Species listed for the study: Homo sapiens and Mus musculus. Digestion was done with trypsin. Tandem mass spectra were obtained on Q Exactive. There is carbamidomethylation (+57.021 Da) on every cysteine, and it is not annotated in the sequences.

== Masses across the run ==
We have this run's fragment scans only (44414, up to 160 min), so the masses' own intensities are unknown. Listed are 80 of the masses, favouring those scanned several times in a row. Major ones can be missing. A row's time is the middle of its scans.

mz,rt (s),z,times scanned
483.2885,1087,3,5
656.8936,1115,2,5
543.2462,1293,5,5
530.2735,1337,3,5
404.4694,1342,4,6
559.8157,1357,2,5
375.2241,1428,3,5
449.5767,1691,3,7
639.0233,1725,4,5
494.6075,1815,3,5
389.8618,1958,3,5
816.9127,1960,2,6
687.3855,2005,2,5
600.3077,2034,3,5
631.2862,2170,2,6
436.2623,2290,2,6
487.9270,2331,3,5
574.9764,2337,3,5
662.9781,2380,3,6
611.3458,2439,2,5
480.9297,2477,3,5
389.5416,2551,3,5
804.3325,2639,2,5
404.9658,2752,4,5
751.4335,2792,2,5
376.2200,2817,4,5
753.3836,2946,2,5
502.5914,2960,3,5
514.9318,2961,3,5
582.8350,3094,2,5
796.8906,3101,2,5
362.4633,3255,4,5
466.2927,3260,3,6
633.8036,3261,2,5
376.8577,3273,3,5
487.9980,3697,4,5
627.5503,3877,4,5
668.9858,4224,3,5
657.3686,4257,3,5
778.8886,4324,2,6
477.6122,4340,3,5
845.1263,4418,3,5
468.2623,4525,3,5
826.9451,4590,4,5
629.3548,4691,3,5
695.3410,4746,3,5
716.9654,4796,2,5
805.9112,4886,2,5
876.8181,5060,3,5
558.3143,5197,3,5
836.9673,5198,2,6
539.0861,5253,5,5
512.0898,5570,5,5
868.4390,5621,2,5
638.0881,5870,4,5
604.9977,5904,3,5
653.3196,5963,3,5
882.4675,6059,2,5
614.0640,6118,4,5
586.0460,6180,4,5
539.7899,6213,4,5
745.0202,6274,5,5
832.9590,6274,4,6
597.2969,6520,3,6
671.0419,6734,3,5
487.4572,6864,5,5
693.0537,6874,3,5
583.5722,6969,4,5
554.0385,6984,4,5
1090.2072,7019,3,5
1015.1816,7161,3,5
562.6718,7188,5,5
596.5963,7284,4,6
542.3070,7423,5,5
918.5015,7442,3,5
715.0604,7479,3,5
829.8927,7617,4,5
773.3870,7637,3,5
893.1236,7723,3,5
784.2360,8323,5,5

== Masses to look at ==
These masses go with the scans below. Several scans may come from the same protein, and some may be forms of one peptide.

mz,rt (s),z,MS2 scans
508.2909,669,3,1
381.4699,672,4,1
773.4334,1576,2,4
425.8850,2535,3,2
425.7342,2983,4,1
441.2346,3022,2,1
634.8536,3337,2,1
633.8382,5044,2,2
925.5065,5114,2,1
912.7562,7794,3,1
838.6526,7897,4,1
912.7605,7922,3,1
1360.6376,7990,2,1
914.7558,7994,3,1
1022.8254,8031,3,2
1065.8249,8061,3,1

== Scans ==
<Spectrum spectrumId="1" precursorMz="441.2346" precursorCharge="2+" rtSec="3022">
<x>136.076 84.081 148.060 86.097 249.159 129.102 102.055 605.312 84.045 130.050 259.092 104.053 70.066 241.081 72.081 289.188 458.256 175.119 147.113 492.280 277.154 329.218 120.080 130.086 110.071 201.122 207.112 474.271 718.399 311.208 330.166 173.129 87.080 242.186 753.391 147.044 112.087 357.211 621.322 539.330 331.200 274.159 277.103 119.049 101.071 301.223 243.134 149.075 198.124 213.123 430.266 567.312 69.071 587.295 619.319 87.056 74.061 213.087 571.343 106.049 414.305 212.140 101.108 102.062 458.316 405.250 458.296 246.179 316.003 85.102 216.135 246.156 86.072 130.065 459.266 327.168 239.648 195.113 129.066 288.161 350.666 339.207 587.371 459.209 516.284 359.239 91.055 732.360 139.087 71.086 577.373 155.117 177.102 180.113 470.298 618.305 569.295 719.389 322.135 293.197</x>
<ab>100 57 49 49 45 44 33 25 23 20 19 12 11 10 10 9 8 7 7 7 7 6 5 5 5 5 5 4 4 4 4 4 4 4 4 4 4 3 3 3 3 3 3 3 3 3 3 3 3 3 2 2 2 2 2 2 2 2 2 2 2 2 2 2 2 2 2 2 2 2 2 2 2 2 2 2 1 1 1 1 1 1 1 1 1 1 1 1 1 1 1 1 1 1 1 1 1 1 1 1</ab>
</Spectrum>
Explained peaks:
Imm-E-H2O 84.045
Imm-K-NH3 84.081
Imm-L/I 86.097
Imm-K 101.108
Imm-E 102.055
y1-H2O 130.050
Imm-Y 136.076
y1 148.060
int SI-CO 173.129
int KS-H2O 198.124
int SI 201.122
int KS 216.135
int IK 242.186
int IE 243.134
a2 249.159
y2-H2O 259.092
y2 277.103
b2 277.154
int IKS-H2O 311.208
int IKS 329.218
int SIE 330.166
b3 405.250
y4-H2O 459.209
b4-H2O 474.271
b4 492.280
y5-H2O 587.295
y5 605.312
y6 718.399
Top candidate: YIKSIEE
P(correct): 95%

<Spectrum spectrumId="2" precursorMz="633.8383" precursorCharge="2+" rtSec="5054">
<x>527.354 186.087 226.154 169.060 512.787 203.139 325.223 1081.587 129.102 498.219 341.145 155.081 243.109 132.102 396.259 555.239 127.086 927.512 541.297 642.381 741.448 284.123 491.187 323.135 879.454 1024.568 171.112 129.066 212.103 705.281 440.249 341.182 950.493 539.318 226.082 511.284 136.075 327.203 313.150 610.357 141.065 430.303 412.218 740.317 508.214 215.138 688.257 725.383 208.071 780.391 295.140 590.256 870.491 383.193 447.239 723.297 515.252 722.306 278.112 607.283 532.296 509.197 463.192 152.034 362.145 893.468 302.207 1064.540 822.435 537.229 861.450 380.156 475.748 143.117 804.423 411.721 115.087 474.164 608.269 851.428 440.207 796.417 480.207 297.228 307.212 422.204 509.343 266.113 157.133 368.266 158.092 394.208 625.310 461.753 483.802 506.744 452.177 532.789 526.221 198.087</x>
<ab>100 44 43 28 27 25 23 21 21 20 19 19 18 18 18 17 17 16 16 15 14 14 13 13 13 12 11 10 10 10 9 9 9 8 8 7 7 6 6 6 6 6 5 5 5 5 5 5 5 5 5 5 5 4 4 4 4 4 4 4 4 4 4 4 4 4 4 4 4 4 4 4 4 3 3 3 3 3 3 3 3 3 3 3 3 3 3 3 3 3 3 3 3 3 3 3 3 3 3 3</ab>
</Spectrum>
Explained peaks:
int GP-CO 127.086
y1 132.102
int VA-CO 143.117
int GP 155.081
a2 158.092
b2-NH3 169.060
int VA 171.112
b2 186.087
y2 203.139
int GPG 212.103
b3-NH3 226.082
int PK 226.154
b3 243.109
int PGE-H2O 266.113
int PGE 284.123
y3 302.207
b4-NH3 323.135
int PKV 325.223
int GPGE 341.145
int DPK 341.182
b5-NH3 380.156
int PGEV 383.193
int PKVA 396.259
y4 430.303
int VDPK 440.249
int PGEVD 498.219
b6-H2O 508.214
b6-NH3 509.197
y10^2 512.787
b6 526.221
y5 527.354
y11-H2O^2 532.296
y11-NH3^2 532.789
y11^2 541.297
b7-H2O 607.283
b7-NH3 608.269
y6 642.381
b8-H2O 722.306
b8-NH3 723.297
b8 740.317
y7 741.448
y8 870.491
y9 927.512
y10 1024.568
b11 1064.540
y11 1081.587
Top candidate: GQGPGEVDPKVAL
P(correct): 99%

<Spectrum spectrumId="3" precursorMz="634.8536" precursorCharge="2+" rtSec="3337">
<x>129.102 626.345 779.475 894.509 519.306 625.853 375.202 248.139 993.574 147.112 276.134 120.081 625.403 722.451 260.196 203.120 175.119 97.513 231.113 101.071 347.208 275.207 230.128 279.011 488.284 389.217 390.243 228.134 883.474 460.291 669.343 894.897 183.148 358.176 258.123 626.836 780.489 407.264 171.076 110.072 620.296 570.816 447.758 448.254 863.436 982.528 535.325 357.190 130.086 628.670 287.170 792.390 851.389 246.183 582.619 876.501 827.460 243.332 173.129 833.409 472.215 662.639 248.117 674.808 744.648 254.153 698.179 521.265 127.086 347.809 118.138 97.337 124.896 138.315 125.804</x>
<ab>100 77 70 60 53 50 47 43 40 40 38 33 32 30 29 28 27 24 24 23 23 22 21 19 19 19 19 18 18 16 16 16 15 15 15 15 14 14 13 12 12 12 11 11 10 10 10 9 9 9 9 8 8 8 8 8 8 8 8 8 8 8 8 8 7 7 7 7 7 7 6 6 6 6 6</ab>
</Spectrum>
Explained peaks:
a1 101.071
Imm-F 120.081
y1-H2O 129.102
y1-NH3 130.086
y1 147.112
a2 248.139
b2-H2O 258.123
y2 275.207
b2 276.134
a3 347.208
b3-H2O 357.190
b3-NH3 358.176
b3 375.202
y8^2 390.243
y9^2 447.758
int PPGPV 448.254
b4-H2O 472.215
y10-H2O^2 488.284
y11^2 570.816
y6 625.403
parent-H2O^2 625.853
parent-NH3^2 626.345
y7 722.451
y8 779.475
y9-H2O 876.501
y9 894.509
y10 993.574
Top candidate: QFVDGPPGPVKK
P(correct): 99%

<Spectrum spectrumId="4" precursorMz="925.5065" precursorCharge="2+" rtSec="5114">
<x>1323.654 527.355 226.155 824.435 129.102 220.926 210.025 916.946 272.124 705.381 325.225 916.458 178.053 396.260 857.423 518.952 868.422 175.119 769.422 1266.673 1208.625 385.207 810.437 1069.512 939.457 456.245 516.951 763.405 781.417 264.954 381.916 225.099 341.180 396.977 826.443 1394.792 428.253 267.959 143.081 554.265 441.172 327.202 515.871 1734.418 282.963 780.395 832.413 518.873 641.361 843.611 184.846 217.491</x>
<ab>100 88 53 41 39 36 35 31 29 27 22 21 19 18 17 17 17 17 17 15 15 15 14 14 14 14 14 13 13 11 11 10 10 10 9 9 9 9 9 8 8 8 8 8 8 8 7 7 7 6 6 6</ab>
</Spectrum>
Relative to scan 2, this peptide measures about 583.34 Da heavier. Recurring here: that scan's y5. Moved by the same mass: that scan's b2 to 769.422 (b8 here), b3 to 826.443 (b9 here), b8 to 1323.654 (b14 here).
Explained peaks:
b2 143.081
b3 272.124
int PKV 325.225
int DPK 341.180
b4 385.207
int PKVA 396.260
a5 428.253
b5 456.245
y5 527.355
b7 641.361
b8 769.422
b17^2 824.435
b9 826.443
b13 1208.625
y13 1266.673
b14 1323.654
Top candidate: AAELAKGQGPGEVDPKVAL
P(correct): 99%

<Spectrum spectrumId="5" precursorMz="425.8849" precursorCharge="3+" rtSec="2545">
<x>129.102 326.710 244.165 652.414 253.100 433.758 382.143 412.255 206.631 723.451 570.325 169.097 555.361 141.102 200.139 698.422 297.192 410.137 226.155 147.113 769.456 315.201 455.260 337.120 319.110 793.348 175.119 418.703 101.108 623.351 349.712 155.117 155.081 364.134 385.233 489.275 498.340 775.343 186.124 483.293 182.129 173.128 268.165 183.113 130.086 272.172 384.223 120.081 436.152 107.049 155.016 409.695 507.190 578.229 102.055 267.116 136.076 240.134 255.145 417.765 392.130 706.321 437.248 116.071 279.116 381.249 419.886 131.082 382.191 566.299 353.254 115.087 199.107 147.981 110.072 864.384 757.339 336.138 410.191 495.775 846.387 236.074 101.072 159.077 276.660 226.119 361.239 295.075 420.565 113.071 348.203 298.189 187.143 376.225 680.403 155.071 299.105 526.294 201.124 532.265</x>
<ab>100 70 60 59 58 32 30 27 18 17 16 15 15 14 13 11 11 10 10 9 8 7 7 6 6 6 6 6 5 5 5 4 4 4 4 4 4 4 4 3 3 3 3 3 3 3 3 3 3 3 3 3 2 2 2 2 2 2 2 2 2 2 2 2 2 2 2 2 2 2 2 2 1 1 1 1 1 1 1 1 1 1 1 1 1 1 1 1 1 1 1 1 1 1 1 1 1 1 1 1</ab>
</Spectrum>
Explained peaks:
Imm-K 101.108
y1-H2O 129.102
y1-NH3 130.086
y1 147.113
y4^2 206.631
y2-H2O 226.155
int APA 240.134
y2 244.165
y6-H2O^2 276.660
y3-H2O 297.192
y3 315.201
y7^2 349.712
int KSAP 384.223
y4 412.255
parent-H2O^3 419.886
y5 483.293
y6 570.325
b5 578.229
y7-H2O 680.403
y7 698.422
b6 706.321
b7-H2O 775.343
b7 793.348
b8-H2O 846.387
b8 864.384
Top candidate: MPEPTKSAPAPK with a sodium ion in place of a proton (+21.982 Da) (unlocalised)
P(correct): 90%

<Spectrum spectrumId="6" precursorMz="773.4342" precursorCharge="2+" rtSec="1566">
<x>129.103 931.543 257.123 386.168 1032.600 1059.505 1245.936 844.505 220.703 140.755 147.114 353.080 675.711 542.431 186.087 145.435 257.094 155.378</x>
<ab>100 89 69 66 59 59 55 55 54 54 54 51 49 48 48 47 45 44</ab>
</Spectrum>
Explained peaks:
y1-H2O 129.103
y1 147.114
b2 186.087
b3 257.123
b4 386.168
y9 931.543
y10 1032.600
b11 1059.505
Top candidate: ANAEKTSGSNVKIVK
P(correct): 99%

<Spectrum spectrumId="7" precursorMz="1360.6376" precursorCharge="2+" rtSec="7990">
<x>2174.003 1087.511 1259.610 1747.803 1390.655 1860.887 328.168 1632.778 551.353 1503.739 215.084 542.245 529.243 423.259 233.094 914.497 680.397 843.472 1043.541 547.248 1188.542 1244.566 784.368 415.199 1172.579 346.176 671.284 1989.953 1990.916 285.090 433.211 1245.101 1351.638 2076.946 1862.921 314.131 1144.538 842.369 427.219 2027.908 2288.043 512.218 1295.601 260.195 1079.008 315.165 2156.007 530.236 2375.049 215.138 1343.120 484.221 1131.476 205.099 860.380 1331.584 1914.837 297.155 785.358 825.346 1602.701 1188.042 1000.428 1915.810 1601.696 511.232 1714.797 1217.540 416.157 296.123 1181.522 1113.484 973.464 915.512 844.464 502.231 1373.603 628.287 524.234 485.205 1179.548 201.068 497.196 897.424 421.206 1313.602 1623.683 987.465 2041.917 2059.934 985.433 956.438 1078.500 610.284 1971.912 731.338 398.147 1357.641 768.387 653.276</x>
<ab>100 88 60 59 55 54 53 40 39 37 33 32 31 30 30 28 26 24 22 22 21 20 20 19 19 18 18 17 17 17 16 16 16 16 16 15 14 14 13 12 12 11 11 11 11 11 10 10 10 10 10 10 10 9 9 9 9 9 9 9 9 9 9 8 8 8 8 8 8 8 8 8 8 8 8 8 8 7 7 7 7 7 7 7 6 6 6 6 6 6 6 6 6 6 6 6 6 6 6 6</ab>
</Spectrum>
Explained peaks:
a2 205.099
b2-H2O 215.084
int TL 215.138
b2 233.094
y2 260.195
int PSE-H2O 296.123
int LSN-H2O 297.155
int PSE 314.131
int LSN 315.165
b3-H2O 328.168
b3 346.176
b4-H2O 415.199
int YEK 421.206
y3 423.259
int PSEL 427.219
b4 433.211
b5-H2O 529.243
int PSELD 542.245
b5 547.248
y4 551.353
int PSELDE 671.284
y5 680.397
b7 731.338
b8-H2O 842.369
b8 860.380
y7 914.497
b9-NH3 956.438
b9 973.464
y8 1043.541
y18-H2O^2 1078.500
y18-NH3^2 1079.008
y18^2 1087.511
y19^2 1144.538
y9 1172.579
y20-NH3^2 1179.548
y20^2 1188.042
y20^2 isotope 1188.542
b11 1217.540
y10 1259.610
b12-NH3 1313.602
parent-H2O^2 1351.638
y11 1390.655
y12 1503.739
y13 1632.778
y14 1747.803
y15 1860.887
y16-H2O 1971.912
y16 1989.953
y17-NH3 2059.934
y17 2076.946
y18-H2O 2156.007
y18 2174.003
y19 2288.043
Top candidate: MTLSNPSELDELMSEEAYEKYIK
P(correct): 99%

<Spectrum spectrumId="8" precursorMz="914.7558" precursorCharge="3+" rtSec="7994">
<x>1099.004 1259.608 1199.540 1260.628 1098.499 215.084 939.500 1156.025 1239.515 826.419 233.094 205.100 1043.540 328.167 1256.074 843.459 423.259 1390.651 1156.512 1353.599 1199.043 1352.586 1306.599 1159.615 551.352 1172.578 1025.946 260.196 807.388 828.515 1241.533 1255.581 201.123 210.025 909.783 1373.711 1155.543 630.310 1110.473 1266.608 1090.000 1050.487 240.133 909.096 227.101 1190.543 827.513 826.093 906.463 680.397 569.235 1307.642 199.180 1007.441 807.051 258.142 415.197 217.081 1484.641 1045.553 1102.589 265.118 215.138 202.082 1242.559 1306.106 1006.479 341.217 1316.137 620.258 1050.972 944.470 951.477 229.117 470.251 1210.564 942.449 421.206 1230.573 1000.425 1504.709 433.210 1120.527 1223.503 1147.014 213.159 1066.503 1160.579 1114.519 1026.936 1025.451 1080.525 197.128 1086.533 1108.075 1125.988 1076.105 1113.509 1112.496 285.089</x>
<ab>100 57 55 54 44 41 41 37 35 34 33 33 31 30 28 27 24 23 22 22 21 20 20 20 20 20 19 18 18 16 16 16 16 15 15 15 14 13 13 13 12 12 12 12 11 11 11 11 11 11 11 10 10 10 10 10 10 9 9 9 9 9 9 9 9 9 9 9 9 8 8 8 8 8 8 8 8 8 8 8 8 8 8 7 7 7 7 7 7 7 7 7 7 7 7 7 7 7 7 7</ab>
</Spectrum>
Compared with scan 7, this peptide measures about 21.98 Da heavier. Shared peaks include scan 7's y2, y3, y4, y5, y8, y9, y10 and y11. Shifted by that mass, divided by the ion's charge: scan 7's b11 to 1239.515, y18^2 to 1098.499, y20^2 to 1199.043.
Explained peaks:
int TL-H2O 197.128
int LS 201.123
int SN 202.082
a2 205.100
b2-H2O 215.084
int TL 215.138
int SE 217.081
int LD 229.117
b2 233.094
int EK-H2O 240.133
int EK 258.142
y2 260.196
int E(+21.98)L 265.118
b3-H2O 328.167
b4-H2O 415.197
int YEK 421.206
y3 423.259
b4 433.210
y4 551.352
y10^2 630.310
y5 680.397
y6 843.459
y8 1043.540
y18^2 1098.499
y18^2 isotope 1099.004
b10 1110.473
y19-NH3^2 1147.014
y9 1172.578
y20^2 1199.043
y20^2 isotope 1199.540
b11 1239.515
y21^2 1255.581
y21^2 isotope 1256.074
y10 1259.608
y22^2 1306.106
y22^2 isotope 1306.599
b12 1352.586
b12 isotope 1353.599
y11 1390.651
Top candidate: MTLSNPSELDELMSEEAYEKYIK with a sodium ion in place of a proton (+21.982 Da); the site is not settled
P(correct): 90%

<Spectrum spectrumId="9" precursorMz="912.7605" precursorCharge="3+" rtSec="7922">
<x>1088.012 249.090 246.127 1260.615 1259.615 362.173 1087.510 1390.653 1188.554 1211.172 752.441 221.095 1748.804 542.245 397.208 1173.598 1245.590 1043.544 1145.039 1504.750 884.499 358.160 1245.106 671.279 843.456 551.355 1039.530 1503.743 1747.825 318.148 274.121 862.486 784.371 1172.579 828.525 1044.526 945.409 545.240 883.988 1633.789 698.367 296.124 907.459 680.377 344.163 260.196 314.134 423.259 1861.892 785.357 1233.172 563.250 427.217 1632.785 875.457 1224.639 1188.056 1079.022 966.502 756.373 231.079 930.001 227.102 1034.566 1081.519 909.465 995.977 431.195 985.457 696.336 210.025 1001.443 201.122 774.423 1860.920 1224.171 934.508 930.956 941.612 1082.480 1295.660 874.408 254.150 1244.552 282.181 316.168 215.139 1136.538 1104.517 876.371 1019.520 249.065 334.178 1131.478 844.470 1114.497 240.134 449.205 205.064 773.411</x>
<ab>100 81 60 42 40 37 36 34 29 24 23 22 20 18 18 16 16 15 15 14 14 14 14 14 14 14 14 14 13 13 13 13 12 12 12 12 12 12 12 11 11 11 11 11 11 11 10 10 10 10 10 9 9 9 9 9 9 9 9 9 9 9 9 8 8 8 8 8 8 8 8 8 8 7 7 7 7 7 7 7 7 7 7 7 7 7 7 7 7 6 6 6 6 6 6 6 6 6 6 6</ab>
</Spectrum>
Relative to scan 7, this peptide measures about 16.00 Da heavier. Recurring here: scan 7's y10, y11, y12, y13, y14, y15, y18^2 and y20^2. Shifted by that mass: scan 7's b2 to 249.090, b3 to 362.173, b4 to 449.205, b5 to 563.250, b8 to 876.371.
Explained peaks:
a2 221.095
b2-H2O 231.079
b2 249.090
y2 260.196
int PSE-H2O 296.124
int PSE 314.134
a3 334.178
b3-H2O 344.163
int ELD 358.160
b3 362.173
y3 423.259
int PSEL 427.217
b4-H2O 431.195
b4 449.205
int PSELD 542.245
b5-H2O 545.240
y4 551.355
b5 563.250
y6 843.456
y14^2 874.408
b8 876.371
y15^2 930.956
y8 1043.544
y18^2 1087.510
y9 1172.579
y20^2 1188.056
y10 1259.615
y10 isotope 1260.615
y11 1390.653
y12 1503.743
y12 isotope 1504.750
y13 1632.785
y13 isotope 1633.789
y14 1747.825
y15 1860.920
Top candidate: M(+15.99)TLSNPSELDELMSEEAYEKYIK
P(correct): 99%

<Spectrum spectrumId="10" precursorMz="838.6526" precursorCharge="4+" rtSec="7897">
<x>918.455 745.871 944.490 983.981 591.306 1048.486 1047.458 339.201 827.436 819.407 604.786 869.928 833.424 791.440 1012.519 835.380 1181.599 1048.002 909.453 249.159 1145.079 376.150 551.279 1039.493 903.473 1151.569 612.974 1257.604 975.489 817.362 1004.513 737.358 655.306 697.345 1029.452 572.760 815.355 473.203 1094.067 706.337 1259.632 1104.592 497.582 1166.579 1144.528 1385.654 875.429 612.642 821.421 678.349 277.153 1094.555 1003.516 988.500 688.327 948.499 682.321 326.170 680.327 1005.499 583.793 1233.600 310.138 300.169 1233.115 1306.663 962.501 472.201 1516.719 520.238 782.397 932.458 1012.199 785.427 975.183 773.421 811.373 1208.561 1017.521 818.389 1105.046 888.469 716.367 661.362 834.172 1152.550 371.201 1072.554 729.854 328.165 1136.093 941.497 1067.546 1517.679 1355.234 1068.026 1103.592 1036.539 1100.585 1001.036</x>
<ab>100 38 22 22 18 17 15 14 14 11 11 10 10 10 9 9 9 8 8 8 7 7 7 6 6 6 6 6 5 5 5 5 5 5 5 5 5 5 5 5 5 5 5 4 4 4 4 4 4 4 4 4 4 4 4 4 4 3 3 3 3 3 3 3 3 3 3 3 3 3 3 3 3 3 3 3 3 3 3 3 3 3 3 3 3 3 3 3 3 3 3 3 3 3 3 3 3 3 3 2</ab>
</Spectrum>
Explained peaks:
a2 249.159
b2 277.153
int PDP 310.138
int VEP 326.170
int PLQ 339.201
int PDY 376.150
int PPDY 473.203
y12^3 497.582
b5 520.238
int PDPLQ 551.279
y9^2 591.306
y15^3 612.642
y15^3 isotope 612.974
int PTFPPD 655.306
a7 678.349
int PDPLQM 682.321
b7-H2O 688.327
y11^2 697.345
b7 706.337
y12-NH3^2 737.358
y12^2 745.871
b8-H2O 817.362
y13^2 819.407
b8 835.380
y14^2 869.928
y15-H2O^2 909.453
y15^2 918.455
y7-NH3 944.490
y16^2 983.981
b10-H2O 1029.452
y17-NH3^2 1039.493
b10 1047.458
y17^2 1048.002
y9 1181.599
b12 1257.604
b13 1385.654
Top candidate: YLGDASVEPDPLQMPTFPPDYGFPERKER
P(correct): 99%

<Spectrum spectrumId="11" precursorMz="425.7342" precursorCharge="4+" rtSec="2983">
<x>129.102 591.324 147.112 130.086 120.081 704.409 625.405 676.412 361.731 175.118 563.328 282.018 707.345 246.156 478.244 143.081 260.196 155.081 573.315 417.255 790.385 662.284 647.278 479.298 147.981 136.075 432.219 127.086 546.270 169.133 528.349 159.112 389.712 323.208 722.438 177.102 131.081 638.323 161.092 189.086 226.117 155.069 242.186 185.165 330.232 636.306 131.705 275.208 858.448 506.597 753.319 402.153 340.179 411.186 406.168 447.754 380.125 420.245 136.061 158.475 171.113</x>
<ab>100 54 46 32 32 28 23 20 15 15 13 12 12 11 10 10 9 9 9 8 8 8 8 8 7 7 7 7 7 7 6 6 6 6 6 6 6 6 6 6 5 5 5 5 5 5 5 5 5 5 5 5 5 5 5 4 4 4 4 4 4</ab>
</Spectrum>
Compared with scan 3, the neutral mass is about 431.22 Da heavier. Recurring here: that scan's y1, y2, y6 and y9^2. Moved by the same mass: scan 3's b2 to 707.345 (b6 here).
Explained peaks:
Imm-F 120.081
y1-H2O 129.102
y1-NH3 130.086
y1 147.112
a2 161.092
b2 189.086
y2 275.208
y7^2 361.731
b4 432.219
y9^2 447.754
int PGPVK 479.298
y5 528.349
y6 625.405
b6 707.345
Top candidate: STSRQFVDGPPGPVKK
P(correct): 99%

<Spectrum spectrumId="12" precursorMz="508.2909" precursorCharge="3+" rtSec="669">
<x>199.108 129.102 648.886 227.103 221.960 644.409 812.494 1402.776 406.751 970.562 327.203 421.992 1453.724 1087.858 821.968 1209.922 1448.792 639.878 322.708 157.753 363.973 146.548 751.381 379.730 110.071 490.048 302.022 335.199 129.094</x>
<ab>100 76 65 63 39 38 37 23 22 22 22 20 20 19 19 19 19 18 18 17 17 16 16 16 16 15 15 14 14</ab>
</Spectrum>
Explained peaks:
y1-H2O 129.102
a2 199.108
b2 227.103
y6^2 322.708
int PTK 327.203
y8^2 406.751
y13-H2O^2 639.878
y6 644.409
y13^2 648.886
y8 812.494
y10 970.562
Top candidate: PEPTKSAPAPKKGSK
P(correct): 90%

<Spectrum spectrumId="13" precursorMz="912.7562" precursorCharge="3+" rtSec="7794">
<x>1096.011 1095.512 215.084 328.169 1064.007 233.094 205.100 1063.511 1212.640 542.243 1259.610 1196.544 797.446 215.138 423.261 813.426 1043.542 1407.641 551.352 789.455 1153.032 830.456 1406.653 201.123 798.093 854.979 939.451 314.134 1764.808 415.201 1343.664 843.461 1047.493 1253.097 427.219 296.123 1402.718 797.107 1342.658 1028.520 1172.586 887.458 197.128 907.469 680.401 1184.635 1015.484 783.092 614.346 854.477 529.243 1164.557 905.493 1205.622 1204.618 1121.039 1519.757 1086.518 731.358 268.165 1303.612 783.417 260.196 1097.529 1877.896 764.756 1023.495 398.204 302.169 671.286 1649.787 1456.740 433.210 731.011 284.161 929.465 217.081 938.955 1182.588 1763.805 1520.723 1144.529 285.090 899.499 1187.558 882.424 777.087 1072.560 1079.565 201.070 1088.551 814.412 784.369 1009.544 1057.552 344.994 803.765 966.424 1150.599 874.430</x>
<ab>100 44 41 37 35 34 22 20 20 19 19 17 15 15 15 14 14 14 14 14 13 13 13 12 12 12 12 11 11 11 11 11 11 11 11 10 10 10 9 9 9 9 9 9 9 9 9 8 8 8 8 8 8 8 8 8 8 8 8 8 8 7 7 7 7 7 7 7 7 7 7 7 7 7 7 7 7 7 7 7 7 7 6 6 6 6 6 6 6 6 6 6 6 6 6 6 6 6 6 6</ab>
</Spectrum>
The same precursor as scan 9, but 2 min earlier. A modification may sit on another residue here, which would move the fragments between the two sites. Shared peaks include scan 9's y2, y3, y4, y6, y8, y9 and y10.
Explained peaks:
a2 205.100
b2-H2O 215.084
b2 233.094
y2 260.196
int TLS-H2O 284.161
int PSE-H2O 296.123
int TLS 302.169
int PSE 314.134
b3-H2O 328.169
b4-H2O 415.201
y3 423.261
int PSEL 427.219
b4 433.210
b5-H2O 529.243
int PSELD 542.243
y4 551.352
int PSELDE 671.286
y5 680.401
y6 843.461
y15^2 938.955
y15^2 isotope 939.451
y8 1043.542
y18-CH4SO^2 1063.511
y18-CH4SO^2 isotope 1064.007
y18-H2O^2 1086.518
y18^2 1095.512
y18^2 isotope 1096.011
y9 1172.586
y20-NH3^2 1187.558
y10 1259.610
y11-CH4SO 1342.658
y11-CH4SO isotope 1343.664
y11 1406.653
y12 1519.757
y14 1763.805
y14 isotope 1764.808
Top candidate: MTLSNPSELDELM(+15.99)SEEAYEKYIK
P(correct): 99%

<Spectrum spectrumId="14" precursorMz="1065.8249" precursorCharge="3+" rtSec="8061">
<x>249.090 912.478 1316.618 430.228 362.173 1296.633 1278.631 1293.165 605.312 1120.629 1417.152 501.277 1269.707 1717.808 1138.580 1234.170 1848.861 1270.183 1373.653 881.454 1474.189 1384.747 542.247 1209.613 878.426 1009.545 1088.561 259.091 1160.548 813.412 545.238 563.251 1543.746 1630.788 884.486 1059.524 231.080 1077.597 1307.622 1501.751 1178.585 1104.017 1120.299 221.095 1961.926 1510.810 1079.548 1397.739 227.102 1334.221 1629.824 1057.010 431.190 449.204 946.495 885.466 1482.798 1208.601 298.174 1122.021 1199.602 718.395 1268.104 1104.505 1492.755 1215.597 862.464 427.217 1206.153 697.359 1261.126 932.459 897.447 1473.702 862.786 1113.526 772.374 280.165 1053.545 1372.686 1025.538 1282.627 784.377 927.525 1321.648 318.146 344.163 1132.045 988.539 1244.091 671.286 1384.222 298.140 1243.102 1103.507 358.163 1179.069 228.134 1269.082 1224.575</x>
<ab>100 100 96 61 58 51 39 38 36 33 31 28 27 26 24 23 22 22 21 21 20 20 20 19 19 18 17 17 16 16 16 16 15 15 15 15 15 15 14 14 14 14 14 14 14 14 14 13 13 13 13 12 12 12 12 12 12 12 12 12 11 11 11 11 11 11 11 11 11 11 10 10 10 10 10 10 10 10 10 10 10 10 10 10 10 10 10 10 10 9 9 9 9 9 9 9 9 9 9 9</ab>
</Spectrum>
Explained peaks:
a2 221.095
b2-H2O 231.080
b2 249.090
y2-H2O 259.091
b3-CH4SO 298.174
b3-H2O 344.163
int ELD 358.163
b3 362.173
int PSEL 427.217
b4-H2O 431.190
b4 449.204
int PSELD 542.247
b5-H2O 545.238
b5 563.251
y5 605.312
int PSELDE 671.286
y6 718.395
y7 881.454
y8 1009.545
y18^2 1103.507
y18^2 isotope 1104.017
b10 1104.505
y9 1138.580
y20^2 1224.575
y21^2 1268.104
y22-H2O^2 1307.622
y22^2 1316.618
y11 1372.686
y23^2 1373.653
y24^2 1417.152
y25^2 1473.702
y12 1501.751
y13 1630.788
y14 1717.808
y15 1848.861
y16 1961.926
Top candidate: M(+15.99)TLSNPSELDELMSEEAYEKYIKSIEE picked at isotope +1
P(correct): 99%

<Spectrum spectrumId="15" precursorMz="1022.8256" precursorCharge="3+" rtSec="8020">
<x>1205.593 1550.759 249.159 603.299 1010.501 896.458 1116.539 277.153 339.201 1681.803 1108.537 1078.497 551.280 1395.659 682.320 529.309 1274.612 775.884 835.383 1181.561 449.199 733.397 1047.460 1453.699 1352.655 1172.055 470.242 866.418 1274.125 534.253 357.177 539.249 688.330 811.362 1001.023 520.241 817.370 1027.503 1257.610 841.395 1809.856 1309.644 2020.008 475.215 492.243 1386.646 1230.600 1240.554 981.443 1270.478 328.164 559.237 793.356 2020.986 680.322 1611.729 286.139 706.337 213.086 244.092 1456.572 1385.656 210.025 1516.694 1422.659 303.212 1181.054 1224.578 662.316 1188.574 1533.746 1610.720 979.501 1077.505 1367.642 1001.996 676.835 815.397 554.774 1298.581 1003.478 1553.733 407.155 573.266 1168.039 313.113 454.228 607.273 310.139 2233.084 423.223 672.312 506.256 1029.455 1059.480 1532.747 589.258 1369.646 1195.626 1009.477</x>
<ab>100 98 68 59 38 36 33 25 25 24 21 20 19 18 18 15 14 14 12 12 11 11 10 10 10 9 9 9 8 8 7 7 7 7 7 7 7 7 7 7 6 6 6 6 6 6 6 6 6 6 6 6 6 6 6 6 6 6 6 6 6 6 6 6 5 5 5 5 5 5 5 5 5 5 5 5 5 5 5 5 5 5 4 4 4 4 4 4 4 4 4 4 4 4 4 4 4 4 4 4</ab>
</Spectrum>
Relative to scan 10, the neutral mass is about 285.13 Da lighter. Recurring here: scan 10's b2, b5, b7, b8, b10, b12 and b13. Moved by the same mass, divided by the ion's charge: scan 10's y9 to 896.458 (y7 here), y11^2 to 554.774 (y9^2 here), y12^2 to 603.299 (y10^2 here), y13^2 to 676.835 (y11^2 here), y15^2 to 775.884 (y13^2 here).
Explained peaks:
int PD 213.086
int GDA 244.092
a2 249.159
b2 277.153
int LGD 286.139
y2 303.212
int PDP 310.139
int PLQ 339.201
int LGDA 357.177
int PDPL 423.223
b4 449.199
int DPLQ 454.228
int PLQM 470.242
a5 492.243
y8^2 506.256
b5 520.241
y4 529.309
int PDPLQ 551.280
y9^2 554.774
b6-H2O 589.258
y10^2 603.299
b6 607.273
y11^2 676.835
int PDPLQM 682.320
b7-H2O 688.330
b7 706.337
y6 733.397
y13^2 775.884
b8-H2O 817.370
b8 835.383
y14^2 841.395
y7 896.458
y17-NH3^2 1001.996
y17^2 1010.501
b10-H2O 1029.455
b10 1047.460
y9 1108.537
y19^2 1116.539
y20-H2O^2 1172.055
y20^2 1181.054
y20^2 isotope 1181.561
y10-NH3 1188.574
y10 1205.593
y21^2 1230.600
b12 1257.610
y22^2 1274.125
y23^2 1309.644
y11 1352.655
b13-H2O 1367.642
b13 1385.656
y25-H2O^2 1386.646
y25^2 1395.659
y12 1453.699
b14 1516.694
y13-H2O 1532.747
y13-NH3 1533.746
y13 1550.759
y14 1681.803
y15 1809.856
y17 2020.008
Top candidate: YLGDASVEPDPLQMPTFPPDYGFPERK
P(correct): 99%

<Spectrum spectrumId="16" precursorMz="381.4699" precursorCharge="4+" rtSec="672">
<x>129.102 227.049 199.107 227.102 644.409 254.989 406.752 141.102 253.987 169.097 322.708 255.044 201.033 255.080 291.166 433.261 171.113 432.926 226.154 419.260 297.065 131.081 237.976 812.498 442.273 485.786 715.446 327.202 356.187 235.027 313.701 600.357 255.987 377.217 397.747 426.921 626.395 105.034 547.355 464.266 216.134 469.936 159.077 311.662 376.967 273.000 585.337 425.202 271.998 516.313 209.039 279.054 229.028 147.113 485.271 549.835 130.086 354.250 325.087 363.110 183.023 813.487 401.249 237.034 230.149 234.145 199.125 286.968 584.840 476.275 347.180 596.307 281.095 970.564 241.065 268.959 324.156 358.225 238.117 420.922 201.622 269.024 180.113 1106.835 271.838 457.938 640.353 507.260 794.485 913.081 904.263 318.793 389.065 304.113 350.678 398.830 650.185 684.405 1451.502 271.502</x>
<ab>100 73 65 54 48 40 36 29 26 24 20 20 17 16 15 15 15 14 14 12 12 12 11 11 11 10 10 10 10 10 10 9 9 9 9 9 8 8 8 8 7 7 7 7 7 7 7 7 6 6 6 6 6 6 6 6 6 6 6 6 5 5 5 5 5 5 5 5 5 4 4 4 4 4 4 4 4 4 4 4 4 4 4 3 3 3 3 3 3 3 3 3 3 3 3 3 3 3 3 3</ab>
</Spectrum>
Same neutral mass as scan 12, in a different charge state and at about the same time. The peaks in common include that scan's b2, y6, y6^2, y8, y8^2 and y10.
Explained peaks:
y1-H2O 129.102
y1-NH3 130.086
int SA-CO 131.081
int AP-CO 141.102
y1 147.113
int SA 159.077
int AP 169.097
a2 199.107
y4-NH3^2 201.622
y2-H2O 216.134
int PK 226.154
b2 227.102
int TK 230.149
y2 234.145
y8^3 271.502
y3 291.166
b6-H2O^2 311.662
y6-H2O^2 313.701
y6^2 322.708
b3 324.156
int PTK 327.202
b7-H2O^2 347.180
int PKK 354.250
b7^2 356.187
y7^2 358.225
parent-H2O^4 376.967
parent-NH3^4 377.217
y8-H2O^2 397.747
y4-H2O 401.249
y8^2 406.752
y4 419.260
b4 425.202
y13^3 432.926
y9-H2O^2 433.261
y9^2 442.273
int PTKSA 485.271
y10^2 485.786
y5 547.355
y11^2 549.835
y12^2 600.357
y6-H2O 626.395
y6 644.409
y7 715.446
y8-H2O 794.485
y8 812.498
y10 970.564
Top candidate: PEPTKSAPAPKKGSK
P(correct): 99%

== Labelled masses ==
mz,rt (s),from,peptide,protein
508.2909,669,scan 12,PEPTKSAPAPKKGSK,H2BC5
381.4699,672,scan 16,PEPTKSAPAPKKGSK,H2BC5
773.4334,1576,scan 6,ANAEKTSGSNVKIVK,ATP5F1E
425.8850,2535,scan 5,MPEPTKSAPAPK with a sodium ion in place of a proton (+21.982 Da); the site is not settled,H2BC5
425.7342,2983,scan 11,STSRQFVDGPPGPVKK,RACGAP1
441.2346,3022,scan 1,YIKSIEE,GCSH (or a close relative)
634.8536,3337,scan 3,QFVDGPPGPVKK,RACGAP1
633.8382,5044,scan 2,GQGPGEVDPKVAL,NDUFB7
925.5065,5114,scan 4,AAELAKGQGPGEVDPKVAL,NDUFB7
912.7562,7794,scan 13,MTLSNPSELDELM(+15.99)SEEAYEKYIK,GCSH
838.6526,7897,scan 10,YLGDASVEPDPLQMPTFPPDYGFPERKER,NDUFB7
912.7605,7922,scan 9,M(+15.99)TLSNPSELDELMSEEAYEKYIK,GCSH
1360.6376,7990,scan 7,MTLSNPSELDELMSEEAYEKYIK,GCSH
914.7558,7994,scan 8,MTLSNPSELDELMSEEAYEKYIK + a sodium ion in place of a proton (+21.982 Da) (site open),GCSH
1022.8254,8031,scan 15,YLGDASVEPDPLQMPTFPPDYGFPERK,NDUFB7
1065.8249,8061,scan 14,M(+15.99)TLSNPSELDELMSEEAYEKYIKSIEE picked at isotope +1,GCSH

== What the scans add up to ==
- Scans 1, 7, 8, 9, 13 and 14: 3 peptides of Glycine cleavage system H protein, mitochondrial (GCSH, P23434). These scans cover residues 147-173 of its 173 residues. 1 of the peptides could also come from a close relative.
- Scans 2, 4, 10 and 15: 4 peptides of NADH dehydrogenase [ubiquinone] 1 beta subcomplex subunit 7 (NDUFB7, P17568). These scans cover residues 9-37 and 119-137 of its 137 residues.
- Scans 3 and 11: 2 peptides of Rac GTPase-activating protein 1 (RACGAP1, Q9H0H5). These scans cover residues 185-200 of its 632 residues.
- Scans 5, 12 and 16: 2 peptides of Histone H2B type 1-D (H2BC5, P58876). These scans cover residues 1-16 of its 126 residues.